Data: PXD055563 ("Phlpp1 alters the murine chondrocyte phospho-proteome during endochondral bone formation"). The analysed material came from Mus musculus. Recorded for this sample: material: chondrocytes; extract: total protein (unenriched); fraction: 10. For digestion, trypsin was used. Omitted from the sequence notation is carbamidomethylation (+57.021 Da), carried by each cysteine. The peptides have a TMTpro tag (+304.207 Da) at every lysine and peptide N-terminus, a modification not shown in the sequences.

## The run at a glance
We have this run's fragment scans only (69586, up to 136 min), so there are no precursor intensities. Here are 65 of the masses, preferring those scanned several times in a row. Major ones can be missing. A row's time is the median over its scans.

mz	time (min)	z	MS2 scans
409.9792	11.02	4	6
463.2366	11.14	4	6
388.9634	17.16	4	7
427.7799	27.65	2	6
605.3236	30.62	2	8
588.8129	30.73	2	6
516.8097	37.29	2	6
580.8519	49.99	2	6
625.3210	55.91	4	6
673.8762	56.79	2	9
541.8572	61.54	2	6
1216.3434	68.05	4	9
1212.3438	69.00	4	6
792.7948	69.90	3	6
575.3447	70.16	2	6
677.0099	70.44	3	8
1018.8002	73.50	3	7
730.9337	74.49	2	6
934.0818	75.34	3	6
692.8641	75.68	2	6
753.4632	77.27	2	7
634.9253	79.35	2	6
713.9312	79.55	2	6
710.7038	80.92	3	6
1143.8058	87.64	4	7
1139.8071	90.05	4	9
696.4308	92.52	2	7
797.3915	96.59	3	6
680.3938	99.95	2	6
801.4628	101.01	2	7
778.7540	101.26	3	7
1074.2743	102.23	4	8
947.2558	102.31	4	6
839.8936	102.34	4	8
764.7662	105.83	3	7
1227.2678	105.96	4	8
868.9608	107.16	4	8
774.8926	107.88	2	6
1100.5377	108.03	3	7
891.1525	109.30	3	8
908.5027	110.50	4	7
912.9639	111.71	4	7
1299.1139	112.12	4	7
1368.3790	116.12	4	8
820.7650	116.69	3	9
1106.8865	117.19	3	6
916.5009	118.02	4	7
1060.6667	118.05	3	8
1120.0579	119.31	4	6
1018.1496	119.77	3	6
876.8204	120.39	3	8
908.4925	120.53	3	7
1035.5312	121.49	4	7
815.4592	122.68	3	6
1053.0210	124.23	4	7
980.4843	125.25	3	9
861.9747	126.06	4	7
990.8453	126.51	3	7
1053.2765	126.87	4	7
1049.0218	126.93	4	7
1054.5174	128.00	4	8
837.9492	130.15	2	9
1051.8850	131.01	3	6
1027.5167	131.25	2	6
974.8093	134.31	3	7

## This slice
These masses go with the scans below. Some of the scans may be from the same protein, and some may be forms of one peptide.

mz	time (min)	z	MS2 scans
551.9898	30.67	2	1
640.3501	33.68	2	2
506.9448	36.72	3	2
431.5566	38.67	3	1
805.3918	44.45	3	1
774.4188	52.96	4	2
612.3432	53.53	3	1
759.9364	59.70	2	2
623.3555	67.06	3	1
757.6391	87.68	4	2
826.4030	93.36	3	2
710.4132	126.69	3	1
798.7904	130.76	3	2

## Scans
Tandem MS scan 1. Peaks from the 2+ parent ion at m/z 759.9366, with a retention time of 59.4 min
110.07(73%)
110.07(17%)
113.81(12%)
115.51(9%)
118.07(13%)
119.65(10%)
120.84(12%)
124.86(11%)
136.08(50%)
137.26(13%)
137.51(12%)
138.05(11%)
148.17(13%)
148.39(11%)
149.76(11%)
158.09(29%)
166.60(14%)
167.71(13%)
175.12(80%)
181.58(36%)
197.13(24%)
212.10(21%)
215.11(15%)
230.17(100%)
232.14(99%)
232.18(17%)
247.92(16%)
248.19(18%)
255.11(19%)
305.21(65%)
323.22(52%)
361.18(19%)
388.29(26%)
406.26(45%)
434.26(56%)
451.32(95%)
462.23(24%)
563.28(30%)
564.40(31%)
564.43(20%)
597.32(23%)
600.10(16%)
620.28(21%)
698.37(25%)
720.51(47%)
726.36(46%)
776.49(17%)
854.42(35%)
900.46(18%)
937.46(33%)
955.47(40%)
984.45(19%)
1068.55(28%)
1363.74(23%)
Best hit: EYEQTLK 0.99
From: Homeobox protein cut-like 1 (Cux1, P53564)
Fragment ions:
136.08	imm Y
305.21	tag ion
406.26	a(1)
434.26	b(1)
451.32	y(1)
564.40	y(2)
597.32	b(2)
698.37	a(3)
726.36	b(3)
776.49	y(4)-NH3
854.42	b(4)
937.46	b(5)-H2O
955.47	b(5)
1068.55	b(6)

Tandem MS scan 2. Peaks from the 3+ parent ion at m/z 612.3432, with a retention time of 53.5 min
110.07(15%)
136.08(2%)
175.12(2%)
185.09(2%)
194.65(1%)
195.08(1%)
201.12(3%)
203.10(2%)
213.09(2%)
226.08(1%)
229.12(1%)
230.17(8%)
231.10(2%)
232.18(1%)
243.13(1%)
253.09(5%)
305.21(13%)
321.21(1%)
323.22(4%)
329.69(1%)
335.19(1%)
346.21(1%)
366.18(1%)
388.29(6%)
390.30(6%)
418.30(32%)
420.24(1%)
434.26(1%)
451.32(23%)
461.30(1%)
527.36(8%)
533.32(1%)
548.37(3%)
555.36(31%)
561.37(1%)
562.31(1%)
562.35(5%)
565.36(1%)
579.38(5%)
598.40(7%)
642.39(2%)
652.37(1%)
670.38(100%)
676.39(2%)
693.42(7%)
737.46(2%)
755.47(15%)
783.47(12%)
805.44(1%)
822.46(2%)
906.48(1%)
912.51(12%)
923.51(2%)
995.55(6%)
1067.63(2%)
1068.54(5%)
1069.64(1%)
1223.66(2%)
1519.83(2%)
Best hit: LHDIETENQK 0.99
From: Homeobox protein cut-like 1 (Cux1, P53564)
Fragment ions:
110.07	imm H
201.12	DI-CO internal
203.10	ET-CO internal
213.09	ET-H2O internal
229.12	DI internal
231.10	ET internal
243.13	IE internal
253.09	HD internal
305.21	tag ion
366.18	HDI internal
390.30	a(1)
418.30	b(1)
451.32	y(1)
527.36	a(2)
555.36	b(2)
561.37	y(2)-H2O
562.35	y(2)-NH3
579.38	y(2)
642.39	a(3)
652.37	b(3)-H2O
670.38	b(3)
676.39	y(3)-NH3
693.42	y(3)
755.47	a(4)
783.47	b(4)
805.44	y(4)-NH3
822.46	y(4)
906.48	y(5)-NH3
912.51	b(5)
923.51	y(5)
995.55	b(6)-H2O

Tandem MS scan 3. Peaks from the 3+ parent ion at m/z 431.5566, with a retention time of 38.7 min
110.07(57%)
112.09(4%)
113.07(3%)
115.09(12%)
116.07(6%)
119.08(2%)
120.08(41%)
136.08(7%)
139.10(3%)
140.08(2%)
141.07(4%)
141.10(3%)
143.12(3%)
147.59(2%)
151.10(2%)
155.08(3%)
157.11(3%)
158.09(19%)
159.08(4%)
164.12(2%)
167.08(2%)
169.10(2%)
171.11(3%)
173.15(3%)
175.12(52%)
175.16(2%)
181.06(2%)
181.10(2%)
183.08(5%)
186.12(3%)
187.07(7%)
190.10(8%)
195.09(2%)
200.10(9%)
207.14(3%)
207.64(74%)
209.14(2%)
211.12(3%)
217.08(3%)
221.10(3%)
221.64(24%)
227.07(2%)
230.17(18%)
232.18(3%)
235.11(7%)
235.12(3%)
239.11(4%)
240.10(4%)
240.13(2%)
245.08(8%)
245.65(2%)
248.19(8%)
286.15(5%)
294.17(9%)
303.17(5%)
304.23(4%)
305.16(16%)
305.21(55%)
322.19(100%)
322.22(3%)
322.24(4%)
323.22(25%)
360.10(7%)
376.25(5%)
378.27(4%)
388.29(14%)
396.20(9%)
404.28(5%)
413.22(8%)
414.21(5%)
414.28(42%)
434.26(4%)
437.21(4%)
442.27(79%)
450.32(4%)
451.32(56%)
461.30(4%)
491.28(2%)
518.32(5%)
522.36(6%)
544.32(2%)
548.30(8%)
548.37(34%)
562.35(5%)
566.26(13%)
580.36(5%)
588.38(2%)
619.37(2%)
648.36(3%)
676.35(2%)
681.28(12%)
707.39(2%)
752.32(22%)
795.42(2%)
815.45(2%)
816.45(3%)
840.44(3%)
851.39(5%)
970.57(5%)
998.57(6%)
Best hit: HVADEDFR 0.99
From: RNA-binding protein 12B-A (Rbm12b1, Q80YR9) (or a close relative)
Fragment ions:
110.07	imm H
112.09	imm R-NH3
120.08	imm F
143.12	VA-CO internal
157.11	y(1)-H2O
158.09	y(1)-NH3
159.08	AD-CO internal
171.11	VA internal
175.12	y(1)
187.07	AD internal
217.08	DE-CO internal
221.64	b(1)(2+)
227.07	DE-H2O internal
245.08	DE internal
305.16	y(2)-NH3
305.21	tag ion
322.19	y(2)
360.10	DED internal
414.28	a(1)
437.21	y(3)
442.27	b(1)
566.26	y(4)
681.28	y(5)
752.32	y(6)
851.39	y(7)

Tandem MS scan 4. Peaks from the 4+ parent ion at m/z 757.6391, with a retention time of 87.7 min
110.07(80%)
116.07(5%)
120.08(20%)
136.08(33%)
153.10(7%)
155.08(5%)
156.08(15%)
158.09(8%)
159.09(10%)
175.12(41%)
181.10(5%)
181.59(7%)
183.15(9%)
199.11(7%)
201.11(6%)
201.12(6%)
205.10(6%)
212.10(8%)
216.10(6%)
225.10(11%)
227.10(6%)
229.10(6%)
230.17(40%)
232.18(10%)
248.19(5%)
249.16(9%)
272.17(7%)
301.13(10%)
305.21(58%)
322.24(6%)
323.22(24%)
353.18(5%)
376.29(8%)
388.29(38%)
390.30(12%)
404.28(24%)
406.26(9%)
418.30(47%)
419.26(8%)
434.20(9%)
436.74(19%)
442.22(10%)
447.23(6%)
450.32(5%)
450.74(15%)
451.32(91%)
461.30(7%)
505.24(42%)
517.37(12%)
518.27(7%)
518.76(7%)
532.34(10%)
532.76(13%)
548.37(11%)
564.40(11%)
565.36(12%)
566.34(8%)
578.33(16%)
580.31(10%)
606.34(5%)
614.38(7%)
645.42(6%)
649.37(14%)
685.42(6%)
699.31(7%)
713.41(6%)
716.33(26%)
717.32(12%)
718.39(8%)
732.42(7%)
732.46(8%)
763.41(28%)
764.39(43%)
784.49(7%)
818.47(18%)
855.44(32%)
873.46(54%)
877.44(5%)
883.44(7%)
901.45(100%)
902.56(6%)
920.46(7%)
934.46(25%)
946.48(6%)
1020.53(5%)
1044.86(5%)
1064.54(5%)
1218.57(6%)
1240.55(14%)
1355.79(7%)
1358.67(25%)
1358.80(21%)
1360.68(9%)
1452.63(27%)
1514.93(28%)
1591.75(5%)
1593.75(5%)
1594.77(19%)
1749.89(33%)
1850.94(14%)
Best hit: ICAN(deam)HYITPMMELKPNAGSDR 0.95
From: Ran-specific GTPase-activating protein (Ranbp1, P34022)
Fragment ions:
110.07	imm H
136.08	imm Y
158.09	y(1)-NH3
175.12	y(1)
216.10	AGS internal
305.21	tag ion
390.30	a(1)
418.30	b(1)
434.20	y(4)
442.22	b(5)-H2O(2+)
505.24	y(5)
532.76	b(6)(2+)
578.33	b(2)
649.37	b(3)
699.31	y(7)-NH3
716.33	y(7)
764.39	b(4)
873.46	a(5)
883.44	b(5)-H2O
901.45	b(5)
1358.67	b(9)-NH3
1360.68	b(19)-H2O(2+)
1749.89	y(13)
1850.94	y(14)

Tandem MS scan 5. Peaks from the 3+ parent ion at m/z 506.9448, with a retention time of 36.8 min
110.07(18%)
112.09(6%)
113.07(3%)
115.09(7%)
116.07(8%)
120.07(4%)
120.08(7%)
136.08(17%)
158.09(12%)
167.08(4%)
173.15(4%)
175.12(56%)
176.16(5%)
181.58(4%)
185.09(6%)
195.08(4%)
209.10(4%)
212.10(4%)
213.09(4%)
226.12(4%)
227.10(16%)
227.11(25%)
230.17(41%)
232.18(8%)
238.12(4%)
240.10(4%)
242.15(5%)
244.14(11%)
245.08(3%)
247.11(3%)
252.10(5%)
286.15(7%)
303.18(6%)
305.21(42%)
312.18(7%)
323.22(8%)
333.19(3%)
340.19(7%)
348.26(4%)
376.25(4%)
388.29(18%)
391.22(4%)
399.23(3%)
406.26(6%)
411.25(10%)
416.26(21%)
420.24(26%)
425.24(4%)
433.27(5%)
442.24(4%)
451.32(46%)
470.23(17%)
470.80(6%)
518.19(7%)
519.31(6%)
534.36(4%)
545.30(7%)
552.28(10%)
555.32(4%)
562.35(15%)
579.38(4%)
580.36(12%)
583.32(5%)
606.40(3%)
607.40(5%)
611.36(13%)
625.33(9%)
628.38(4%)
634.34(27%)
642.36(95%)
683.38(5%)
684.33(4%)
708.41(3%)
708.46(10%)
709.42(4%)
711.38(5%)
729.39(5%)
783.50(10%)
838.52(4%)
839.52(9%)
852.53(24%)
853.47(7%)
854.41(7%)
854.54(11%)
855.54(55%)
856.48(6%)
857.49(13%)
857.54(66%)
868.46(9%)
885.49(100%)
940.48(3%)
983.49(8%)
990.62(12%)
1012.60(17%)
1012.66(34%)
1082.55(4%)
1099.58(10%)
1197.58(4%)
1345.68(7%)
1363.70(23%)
Best hit: DVDSRPEIQR 0.99
From: CKLF-like MARVEL transmembrane domain-containing protein 4 (Cmtm4, Q8CJ61)
Fragment ions:
112.09	imm R-NH3
158.09	y(1)-NH3
175.12	y(1)
286.15	y(2)-NH3
303.18	y(2)
305.21	tag ion
340.19	PEI internal
391.22	y(6)-NH3(2+)
399.23	y(3)-NH3
416.26	y(3)
420.24	b(1)
470.23	SRPE internal
519.31	b(2)
545.30	y(4)
552.28	b(7)(2+)
625.33	y(5)-NH3
634.34	b(3)
642.36	y(5)
868.46	y(7)-NH3
885.49	y(7)
983.49	y(8)-NH3
1082.55	y(9)-NH3
1099.58	y(9)

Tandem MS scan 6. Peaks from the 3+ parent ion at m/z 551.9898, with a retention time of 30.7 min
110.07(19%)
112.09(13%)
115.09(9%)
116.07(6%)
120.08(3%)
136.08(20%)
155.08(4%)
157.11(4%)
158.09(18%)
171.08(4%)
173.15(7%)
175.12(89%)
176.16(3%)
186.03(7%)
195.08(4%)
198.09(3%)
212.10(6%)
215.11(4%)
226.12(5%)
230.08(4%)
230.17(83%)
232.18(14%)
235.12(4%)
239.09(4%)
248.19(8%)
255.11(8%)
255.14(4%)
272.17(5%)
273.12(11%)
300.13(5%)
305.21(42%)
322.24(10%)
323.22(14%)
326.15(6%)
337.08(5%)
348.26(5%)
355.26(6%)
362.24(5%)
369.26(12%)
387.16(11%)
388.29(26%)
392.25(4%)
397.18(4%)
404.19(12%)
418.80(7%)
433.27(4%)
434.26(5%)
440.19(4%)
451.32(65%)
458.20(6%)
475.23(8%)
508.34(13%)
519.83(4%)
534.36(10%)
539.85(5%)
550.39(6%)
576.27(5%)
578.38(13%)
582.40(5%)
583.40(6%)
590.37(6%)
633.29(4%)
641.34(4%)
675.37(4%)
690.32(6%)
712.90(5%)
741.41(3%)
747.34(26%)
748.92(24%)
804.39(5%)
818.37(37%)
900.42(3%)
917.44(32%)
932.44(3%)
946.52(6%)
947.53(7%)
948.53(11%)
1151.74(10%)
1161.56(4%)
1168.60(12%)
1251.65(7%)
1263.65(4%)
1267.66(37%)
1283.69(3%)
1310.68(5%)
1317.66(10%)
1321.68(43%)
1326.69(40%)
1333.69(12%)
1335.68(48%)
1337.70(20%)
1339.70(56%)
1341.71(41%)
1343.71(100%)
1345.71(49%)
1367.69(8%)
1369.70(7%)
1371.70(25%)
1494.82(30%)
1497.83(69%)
Best hit: KVAGGGTAGGDR 0.99
From: Eukaryotic translation initiation factor 3 subunit J-A (Eif3j1, Q3UGC7) (or a close relative)
Fragment ions:
112.09	imm R-NH3
157.11	y(1)-H2O
158.09	y(1)-NH3
175.12	y(1)
273.12	y(2)-NH3
305.21	tag ion
369.26	b(1)(2+)
387.16	y(4)-NH3
404.19	y(4)
418.80	b(2)(2+)
458.20	y(5)-NH3
475.23	y(5)
539.85	b(6)(2+)
576.27	y(6)
590.37	b(7)(2+)
633.29	y(7)
690.32	y(8)
747.34	y(9)
818.37	y(10)
900.42	y(11)-NH3
917.44	y(11)

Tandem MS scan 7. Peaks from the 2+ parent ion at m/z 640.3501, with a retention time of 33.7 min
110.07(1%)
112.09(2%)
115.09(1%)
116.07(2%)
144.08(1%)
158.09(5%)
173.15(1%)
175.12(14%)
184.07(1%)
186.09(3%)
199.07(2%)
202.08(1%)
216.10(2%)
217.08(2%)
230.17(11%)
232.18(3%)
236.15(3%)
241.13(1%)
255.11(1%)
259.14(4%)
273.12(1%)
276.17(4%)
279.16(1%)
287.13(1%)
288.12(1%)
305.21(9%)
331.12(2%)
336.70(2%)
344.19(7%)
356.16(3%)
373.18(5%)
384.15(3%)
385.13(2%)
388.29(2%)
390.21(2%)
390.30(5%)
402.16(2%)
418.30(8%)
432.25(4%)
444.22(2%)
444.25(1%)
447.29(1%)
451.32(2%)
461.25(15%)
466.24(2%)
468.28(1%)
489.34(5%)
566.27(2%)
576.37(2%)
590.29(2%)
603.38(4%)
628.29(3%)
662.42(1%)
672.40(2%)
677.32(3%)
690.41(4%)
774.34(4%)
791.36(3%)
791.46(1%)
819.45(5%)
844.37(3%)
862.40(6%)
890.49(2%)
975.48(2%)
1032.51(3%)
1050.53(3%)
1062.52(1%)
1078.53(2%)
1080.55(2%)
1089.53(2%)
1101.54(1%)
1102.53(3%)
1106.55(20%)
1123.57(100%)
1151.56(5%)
Best hit: LANSEANTR 0.99
From: Pleckstrin homology domain-containing family F member 2 (Plekhf2, Q91WB4)
Fragment ions:
112.09	imm R-NH3
158.09	y(1)-NH3
175.12	y(1)
255.11	ANS-H2O internal
259.14	y(2)-NH3
273.12	ANS internal
276.17	y(2)
287.13	y(5)-NH3(2+)
288.12	SEA internal
305.21	tag ion
331.12	NSE internal
373.18	y(3)-NH3
390.21	y(3)
390.30	a(1)
402.16	ANSE internal
418.30	b(1)
444.22	y(4)-NH3
461.25	y(4)
489.34	b(2)
590.29	y(5)
603.38	b(3)
662.42	a(4)
672.40	b(4)-H2O
677.32	y(6)
690.41	b(4)
774.34	y(7)-NH3
791.36	y(7)
791.46	a(5)
819.45	b(5)
862.40	y(8)
890.49	b(6)

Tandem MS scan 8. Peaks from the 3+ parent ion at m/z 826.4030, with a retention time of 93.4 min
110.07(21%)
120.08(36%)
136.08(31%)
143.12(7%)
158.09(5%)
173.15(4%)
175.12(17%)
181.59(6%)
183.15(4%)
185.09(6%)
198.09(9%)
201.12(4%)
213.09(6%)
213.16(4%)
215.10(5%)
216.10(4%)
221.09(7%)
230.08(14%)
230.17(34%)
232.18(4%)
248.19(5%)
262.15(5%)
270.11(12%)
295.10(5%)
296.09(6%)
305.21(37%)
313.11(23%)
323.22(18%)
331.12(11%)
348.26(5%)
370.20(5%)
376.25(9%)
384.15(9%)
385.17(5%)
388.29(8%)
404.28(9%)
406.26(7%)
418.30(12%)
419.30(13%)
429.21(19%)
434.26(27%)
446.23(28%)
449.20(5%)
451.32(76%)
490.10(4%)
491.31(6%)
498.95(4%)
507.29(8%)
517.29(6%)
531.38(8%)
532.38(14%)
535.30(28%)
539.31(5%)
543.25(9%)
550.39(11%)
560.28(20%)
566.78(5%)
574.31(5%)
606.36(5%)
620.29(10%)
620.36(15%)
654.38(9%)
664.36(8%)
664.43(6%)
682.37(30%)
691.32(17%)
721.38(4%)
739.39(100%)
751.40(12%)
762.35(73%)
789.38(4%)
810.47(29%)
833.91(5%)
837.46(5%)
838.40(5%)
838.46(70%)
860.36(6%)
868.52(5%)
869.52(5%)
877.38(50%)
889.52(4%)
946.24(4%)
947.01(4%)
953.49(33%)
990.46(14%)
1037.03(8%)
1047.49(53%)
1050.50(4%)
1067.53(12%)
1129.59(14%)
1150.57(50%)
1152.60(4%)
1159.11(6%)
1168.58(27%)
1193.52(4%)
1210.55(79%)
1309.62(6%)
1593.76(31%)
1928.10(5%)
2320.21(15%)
Best hit: ETFGVN(deam)NTVYGIDAMNPSSR 0.95
From: Eukaryotic translation initiation factor 3 subunit J-A (Eif3j1, Q3UGC7) (or a close relative)
Fragment ions:
120.08	imm F
136.08	imm Y
158.09	y(1)-NH3
175.12	y(1)
185.09	PS internal
198.09	NT-H2O internal
201.12	TV internal
215.10	VN(deam) internal
216.10	NT internal
221.09	YG internal
230.08	N(deam)N internal
262.15	y(2)
305.21	tag ion
313.11	N(deam)NT-H2O internal
331.12	N(deam)NT internal
406.26	a(1)
429.21	y(4)-NH3
434.26	b(1)
446.23	y(4)
449.20	YGID internal
517.29	b(2)-H2O
535.30	b(2)
543.25	y(5)-NH3
560.28	y(5)
654.38	a(3)
664.36	b(3)-H2O
682.37	b(3)
691.32	y(6)
721.38	b(4)-H2O
739.39	b(4)
762.35	y(7)
810.47	a(5)
838.46	b(5)
860.36	y(8)-NH3
877.38	y(8)
953.49	b(6)
990.46	y(9)
1047.49	y(10)
1050.50	b(7)-NH3
1067.53	b(7)
1150.57	b(8)-H2O
1168.58	b(8)
1193.52	y(11)-NH3
1210.55	y(11)
1309.62	y(12)

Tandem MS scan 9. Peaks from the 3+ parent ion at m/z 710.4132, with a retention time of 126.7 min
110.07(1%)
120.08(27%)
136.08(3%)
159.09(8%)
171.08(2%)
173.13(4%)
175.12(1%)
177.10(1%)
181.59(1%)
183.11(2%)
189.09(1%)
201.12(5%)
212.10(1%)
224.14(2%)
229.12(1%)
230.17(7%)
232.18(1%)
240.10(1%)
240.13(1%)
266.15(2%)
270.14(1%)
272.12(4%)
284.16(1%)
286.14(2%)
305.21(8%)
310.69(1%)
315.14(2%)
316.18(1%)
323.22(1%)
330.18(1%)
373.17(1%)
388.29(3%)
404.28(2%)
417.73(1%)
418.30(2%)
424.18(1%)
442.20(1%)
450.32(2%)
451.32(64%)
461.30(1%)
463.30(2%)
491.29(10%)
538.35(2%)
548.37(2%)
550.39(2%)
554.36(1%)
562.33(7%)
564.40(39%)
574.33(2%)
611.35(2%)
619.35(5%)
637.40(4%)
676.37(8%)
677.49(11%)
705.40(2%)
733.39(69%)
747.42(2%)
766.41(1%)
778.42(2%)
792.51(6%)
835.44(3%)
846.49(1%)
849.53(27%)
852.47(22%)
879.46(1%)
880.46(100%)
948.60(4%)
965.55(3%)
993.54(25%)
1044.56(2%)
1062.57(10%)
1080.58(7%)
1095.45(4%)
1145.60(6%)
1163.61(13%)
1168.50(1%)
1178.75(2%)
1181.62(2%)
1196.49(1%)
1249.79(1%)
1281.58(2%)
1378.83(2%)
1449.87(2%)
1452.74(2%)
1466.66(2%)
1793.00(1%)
Best hit: WAGGGFLSTVGDLLK 0.99
From: Serine beta-lactamase-like protein LACTB, mitochondrial (Lactb, Q9EP89)
Fragment ions:
120.08	imm F
159.09	imm W
171.08	ST-H2O internal
173.13	LS-CO internal
183.11	LS-H2O internal
189.09	ST internal
201.12	LS internal
229.12	DL internal
272.12	VGD internal
286.14	GDL internal
305.21	tag ion
373.17	TVGD internal
451.32	y(1)
463.30	a(1)
491.29	b(1)
562.33	b(2)
564.40	y(2)
619.35	b(3)
676.37	b(4)
677.49	y(3)
705.40	a(5)
733.39	b(5)
792.51	y(4)
849.53	y(5)
852.47	a(6)
880.46	b(6)
948.60	y(6)
965.55	a(7)
993.54	b(7)
1062.57	b(8)-H2O
1080.58	b(8)
1163.61	b(9)-H2O
1181.62	b(9)
1378.83	y(10)-H2O
1452.74	b(12)

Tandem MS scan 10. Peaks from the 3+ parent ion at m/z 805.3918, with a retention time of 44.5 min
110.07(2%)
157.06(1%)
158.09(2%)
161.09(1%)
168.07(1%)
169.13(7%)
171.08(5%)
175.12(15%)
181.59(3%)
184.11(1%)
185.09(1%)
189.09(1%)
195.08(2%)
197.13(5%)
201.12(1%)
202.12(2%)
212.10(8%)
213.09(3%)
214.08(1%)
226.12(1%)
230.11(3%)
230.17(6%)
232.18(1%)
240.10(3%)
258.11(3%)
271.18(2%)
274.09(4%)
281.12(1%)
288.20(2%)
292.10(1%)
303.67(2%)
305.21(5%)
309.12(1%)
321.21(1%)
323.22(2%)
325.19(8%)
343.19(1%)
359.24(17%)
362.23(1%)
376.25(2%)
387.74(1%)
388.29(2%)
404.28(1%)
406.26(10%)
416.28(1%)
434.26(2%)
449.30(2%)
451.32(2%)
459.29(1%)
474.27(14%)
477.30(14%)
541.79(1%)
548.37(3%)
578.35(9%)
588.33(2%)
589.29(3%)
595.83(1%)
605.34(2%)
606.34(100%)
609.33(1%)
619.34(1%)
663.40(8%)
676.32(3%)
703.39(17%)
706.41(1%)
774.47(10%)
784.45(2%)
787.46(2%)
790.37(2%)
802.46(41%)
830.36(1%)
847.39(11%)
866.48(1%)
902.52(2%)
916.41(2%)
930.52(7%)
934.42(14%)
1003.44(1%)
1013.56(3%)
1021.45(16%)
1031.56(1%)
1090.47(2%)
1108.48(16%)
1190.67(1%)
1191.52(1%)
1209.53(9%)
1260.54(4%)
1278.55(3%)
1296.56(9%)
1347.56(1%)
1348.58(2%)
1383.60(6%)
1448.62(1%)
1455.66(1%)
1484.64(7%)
Best hit: TAEPVQTSSTSSSGNSDDAIR 0.99
From: Homeobox protein cut-like 1 (Cux1, P53564)
Fragment ions:
158.09	y(1)-NH3
161.09	TS-CO internal
169.13	PV-CO internal
171.08	TS-H2O internal
175.12	y(1)
189.09	TS internal
197.13	PV internal
202.12	QT-CO internal
212.10	QT-H2O internal
230.11	QT internal
271.18	y(2)-NH3
288.20	y(2)
305.21	tag ion
325.19	PVQ internal
359.24	y(3)
406.26	b(1)
449.30	a(2)
459.29	b(2)-H2O
474.27	y(4)
477.30	b(2)
578.35	a(3)
588.33	b(3)-H2O
589.29	y(5)
606.34	b(3)
676.32	y(6)
703.39	b(4)
774.47	a(5)
784.45	b(5)-H2O
790.37	y(7)
802.46	b(5)
830.36	y(8)-NH3
847.39	y(8)
902.52	a(6)
916.41	y(9)-H2O
930.52	b(6)
934.42	y(9)
1003.44	y(10)-H2O
1013.56	b(7)-H2O
1021.45	y(10)
1031.56	b(7)
1090.47	y(11)-H2O
1108.48	y(11)
1191.52	y(12)-H2O
1209.53	y(12)
1278.55	y(13)-H2O
1296.56	y(13)
1383.60	y(14)
1484.64	y(15)

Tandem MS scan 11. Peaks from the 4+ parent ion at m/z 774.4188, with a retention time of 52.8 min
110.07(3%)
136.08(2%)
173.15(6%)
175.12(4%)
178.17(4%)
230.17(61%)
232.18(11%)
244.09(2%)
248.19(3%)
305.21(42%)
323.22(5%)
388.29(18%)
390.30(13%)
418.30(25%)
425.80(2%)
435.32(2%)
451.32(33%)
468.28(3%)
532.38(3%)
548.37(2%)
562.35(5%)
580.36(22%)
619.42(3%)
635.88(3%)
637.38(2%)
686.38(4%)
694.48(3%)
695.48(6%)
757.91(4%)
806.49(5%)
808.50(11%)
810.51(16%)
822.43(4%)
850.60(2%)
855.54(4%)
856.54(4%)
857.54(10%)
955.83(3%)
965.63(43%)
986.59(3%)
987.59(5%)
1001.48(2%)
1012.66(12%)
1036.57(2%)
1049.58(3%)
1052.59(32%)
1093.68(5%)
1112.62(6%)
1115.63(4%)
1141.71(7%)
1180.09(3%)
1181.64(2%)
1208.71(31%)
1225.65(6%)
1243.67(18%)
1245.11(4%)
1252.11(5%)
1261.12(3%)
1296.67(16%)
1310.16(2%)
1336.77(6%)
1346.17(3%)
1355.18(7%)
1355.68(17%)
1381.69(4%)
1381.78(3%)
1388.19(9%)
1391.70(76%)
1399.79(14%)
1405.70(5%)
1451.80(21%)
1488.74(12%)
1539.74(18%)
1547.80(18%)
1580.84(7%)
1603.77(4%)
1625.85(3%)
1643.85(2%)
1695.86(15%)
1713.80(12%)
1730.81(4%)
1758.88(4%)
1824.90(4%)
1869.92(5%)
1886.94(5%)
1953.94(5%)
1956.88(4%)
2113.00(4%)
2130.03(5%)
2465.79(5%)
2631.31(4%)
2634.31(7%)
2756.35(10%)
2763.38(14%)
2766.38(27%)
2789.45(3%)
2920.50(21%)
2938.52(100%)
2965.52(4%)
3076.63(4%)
Best hit: LKDQDQDEDEEEKEK 0.99
From: General transcription factor IIF subunit 1 (Gtf2f1, Q3THK3)
Fragment ions:
305.21	tag ion
390.30	a(1)
418.30	b(1)
425.80	b(2)(2+)
451.32	y(1)
562.35	y(2)-H2O
580.36	y(2)
635.88	y(5)(2+)
757.91	y(7)(2+)
822.43	y(8)(2+)
850.60	b(2)
965.63	b(3)
1001.48	y(11)(2+)
1012.66	y(3)
1093.68	b(4)
1141.71	y(4)
1208.71	b(5)
1336.77	b(6)
1381.78	y(6)-H2O
1399.79	y(6)
1451.80	b(7)
1580.84	b(8)
1625.85	y(8)-H2O
1643.85	y(8)
1695.86	b(9)
1758.88	y(9)
1824.90	b(10)
1869.92	y(10)-NH3
1886.94	y(10)
1953.94	b(11)
2113.00	y(12)-NH3
2130.03	y(12)

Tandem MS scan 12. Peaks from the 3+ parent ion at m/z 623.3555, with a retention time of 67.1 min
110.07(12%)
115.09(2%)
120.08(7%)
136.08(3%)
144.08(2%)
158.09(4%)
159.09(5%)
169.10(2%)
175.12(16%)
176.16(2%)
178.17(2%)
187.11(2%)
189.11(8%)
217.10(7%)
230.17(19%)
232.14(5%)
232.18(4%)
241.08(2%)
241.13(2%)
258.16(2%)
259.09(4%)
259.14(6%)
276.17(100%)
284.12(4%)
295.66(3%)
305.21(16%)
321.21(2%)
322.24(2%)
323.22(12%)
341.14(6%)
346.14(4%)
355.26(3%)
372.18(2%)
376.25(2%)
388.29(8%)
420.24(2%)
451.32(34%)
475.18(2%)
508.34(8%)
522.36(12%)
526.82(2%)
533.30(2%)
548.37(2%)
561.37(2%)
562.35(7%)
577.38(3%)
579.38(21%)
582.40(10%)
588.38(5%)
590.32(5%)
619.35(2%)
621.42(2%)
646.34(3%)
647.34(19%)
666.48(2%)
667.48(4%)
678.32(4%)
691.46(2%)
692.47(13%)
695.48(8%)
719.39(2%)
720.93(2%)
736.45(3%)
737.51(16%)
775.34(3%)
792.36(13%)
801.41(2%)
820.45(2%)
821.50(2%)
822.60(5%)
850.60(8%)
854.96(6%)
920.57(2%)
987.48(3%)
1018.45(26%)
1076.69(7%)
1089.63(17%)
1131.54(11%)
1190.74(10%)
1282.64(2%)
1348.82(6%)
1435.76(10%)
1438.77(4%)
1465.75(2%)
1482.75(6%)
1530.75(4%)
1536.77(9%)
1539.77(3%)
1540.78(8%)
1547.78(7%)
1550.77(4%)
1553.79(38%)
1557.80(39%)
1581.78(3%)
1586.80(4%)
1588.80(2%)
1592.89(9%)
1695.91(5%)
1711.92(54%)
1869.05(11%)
Best hit: KLPENWTDTR 0.99
From: Low density lipoprotein receptor adapter protein 1 (Ldlrap1, Q8C142)
Fragment ions:
158.09	y(1)-NH3
159.09	imm W
175.12	y(1)
258.16	y(2)-H2O
259.14	y(2)-NH3
276.17	y(2)
305.21	tag ion
341.14	PEN internal
678.32	y(5)
737.51	b(1)
775.34	y(6)-NH3
792.36	y(6)
822.60	a(2)
850.60	b(2)
1018.45	y(8)
1076.69	b(4)
1131.54	y(9)
1190.74	b(5)
1592.89	b(8)

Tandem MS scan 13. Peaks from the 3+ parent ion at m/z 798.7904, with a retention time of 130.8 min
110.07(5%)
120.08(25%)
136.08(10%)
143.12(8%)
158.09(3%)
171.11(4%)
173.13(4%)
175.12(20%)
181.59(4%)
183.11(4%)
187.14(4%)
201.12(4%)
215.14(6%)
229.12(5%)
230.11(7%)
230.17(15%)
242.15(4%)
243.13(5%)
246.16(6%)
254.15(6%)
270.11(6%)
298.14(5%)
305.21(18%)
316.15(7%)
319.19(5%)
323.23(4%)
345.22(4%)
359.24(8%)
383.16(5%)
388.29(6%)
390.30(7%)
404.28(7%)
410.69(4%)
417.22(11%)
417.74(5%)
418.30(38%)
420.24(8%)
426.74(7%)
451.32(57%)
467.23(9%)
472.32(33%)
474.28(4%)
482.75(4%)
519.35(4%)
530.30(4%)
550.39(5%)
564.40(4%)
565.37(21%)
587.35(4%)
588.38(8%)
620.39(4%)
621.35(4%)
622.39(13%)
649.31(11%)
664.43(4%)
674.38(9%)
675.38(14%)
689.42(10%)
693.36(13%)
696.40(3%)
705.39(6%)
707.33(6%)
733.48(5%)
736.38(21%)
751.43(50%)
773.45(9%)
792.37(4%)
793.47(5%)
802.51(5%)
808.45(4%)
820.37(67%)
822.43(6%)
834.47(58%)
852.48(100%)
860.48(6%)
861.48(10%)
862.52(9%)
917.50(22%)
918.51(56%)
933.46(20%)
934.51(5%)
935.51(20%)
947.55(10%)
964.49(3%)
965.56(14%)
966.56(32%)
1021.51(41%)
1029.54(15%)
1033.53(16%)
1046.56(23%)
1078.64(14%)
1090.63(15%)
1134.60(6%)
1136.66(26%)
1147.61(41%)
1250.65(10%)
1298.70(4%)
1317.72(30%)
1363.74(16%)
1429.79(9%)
Best hit: LFGETILGLTQGSVSDLLAR 0.99
From: Homeobox protein cut-like 1 (Cux1, P53564)
Fragment ions:
120.08	imm F
158.09	y(1)-NH3
175.12	y(1)
246.16	y(2)
298.14	SDL-H2O internal
305.21	tag ion
316.15	SDL internal
359.24	y(3)
390.30	a(1)
418.30	b(1)
472.32	y(4)
565.37	b(2)
587.35	y(5)
621.35	y(12)-H2O(2+)
622.39	b(3)
674.38	y(6)
751.43	b(4)
773.45	y(7)
834.47	b(5)-H2O
852.48	b(5)
860.48	y(8)
917.50	y(9)
947.55	b(6)-H2O
965.56	b(6)
1078.64	b(7)
1298.70	y(13)-H2O
1429.79	y(14)

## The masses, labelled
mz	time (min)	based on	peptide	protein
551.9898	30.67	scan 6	KVAGGGTAGGDR	Eif3j1 (or a close relative)
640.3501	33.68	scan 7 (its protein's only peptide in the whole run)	LANSEANTR	Plekhf2 (rests on one peptide)
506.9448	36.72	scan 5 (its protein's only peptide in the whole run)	DVDSRPEIQR	Cmtm4 (rests on one peptide)
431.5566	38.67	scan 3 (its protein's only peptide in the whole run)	HVADEDFR	Rbm12b1 (or a close relative) (rests on one peptide)
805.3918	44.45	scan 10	TAEPVQTSSTSSSGNSDDAIR	Cux1
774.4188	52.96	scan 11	LKDQDQDEDEEEKEK	Gtf2f1
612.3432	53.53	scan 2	LHDIETENQK	Cux1
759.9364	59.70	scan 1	EYEQTLK	Cux1
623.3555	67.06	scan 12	KLPENWTDTR	Ldlrap1
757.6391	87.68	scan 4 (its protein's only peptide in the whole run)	ICAN(deam)HYITPMMELKPNAGSDR	Ranbp1 (rests on one peptide)
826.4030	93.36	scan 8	ETFGVN(deam)NTVYGIDAMNPSSR	Eif3j1 (or a close relative)
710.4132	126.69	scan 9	WAGGGFLSTVGDLLK	Lactb
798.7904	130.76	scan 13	LFGETILGLTQGSVSDLLAR	Cux1

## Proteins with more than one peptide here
- Scans 1, 2, 10 and 13: 4 peptides of Homeobox protein cut-like 1 (Cux1, P53564). These scans cover residues 108-117, 148-154, 685-705 and 1143-1162 of its 1515 residues.
- Scans 6 and 8: 2 peptides of Eukaryotic translation initiation factor 3 subunit J-A (Eif3j1, Q3UGC7). These scans cover residues 30-41 and 137-156 of its 261 residues. Each could also come from a close relative.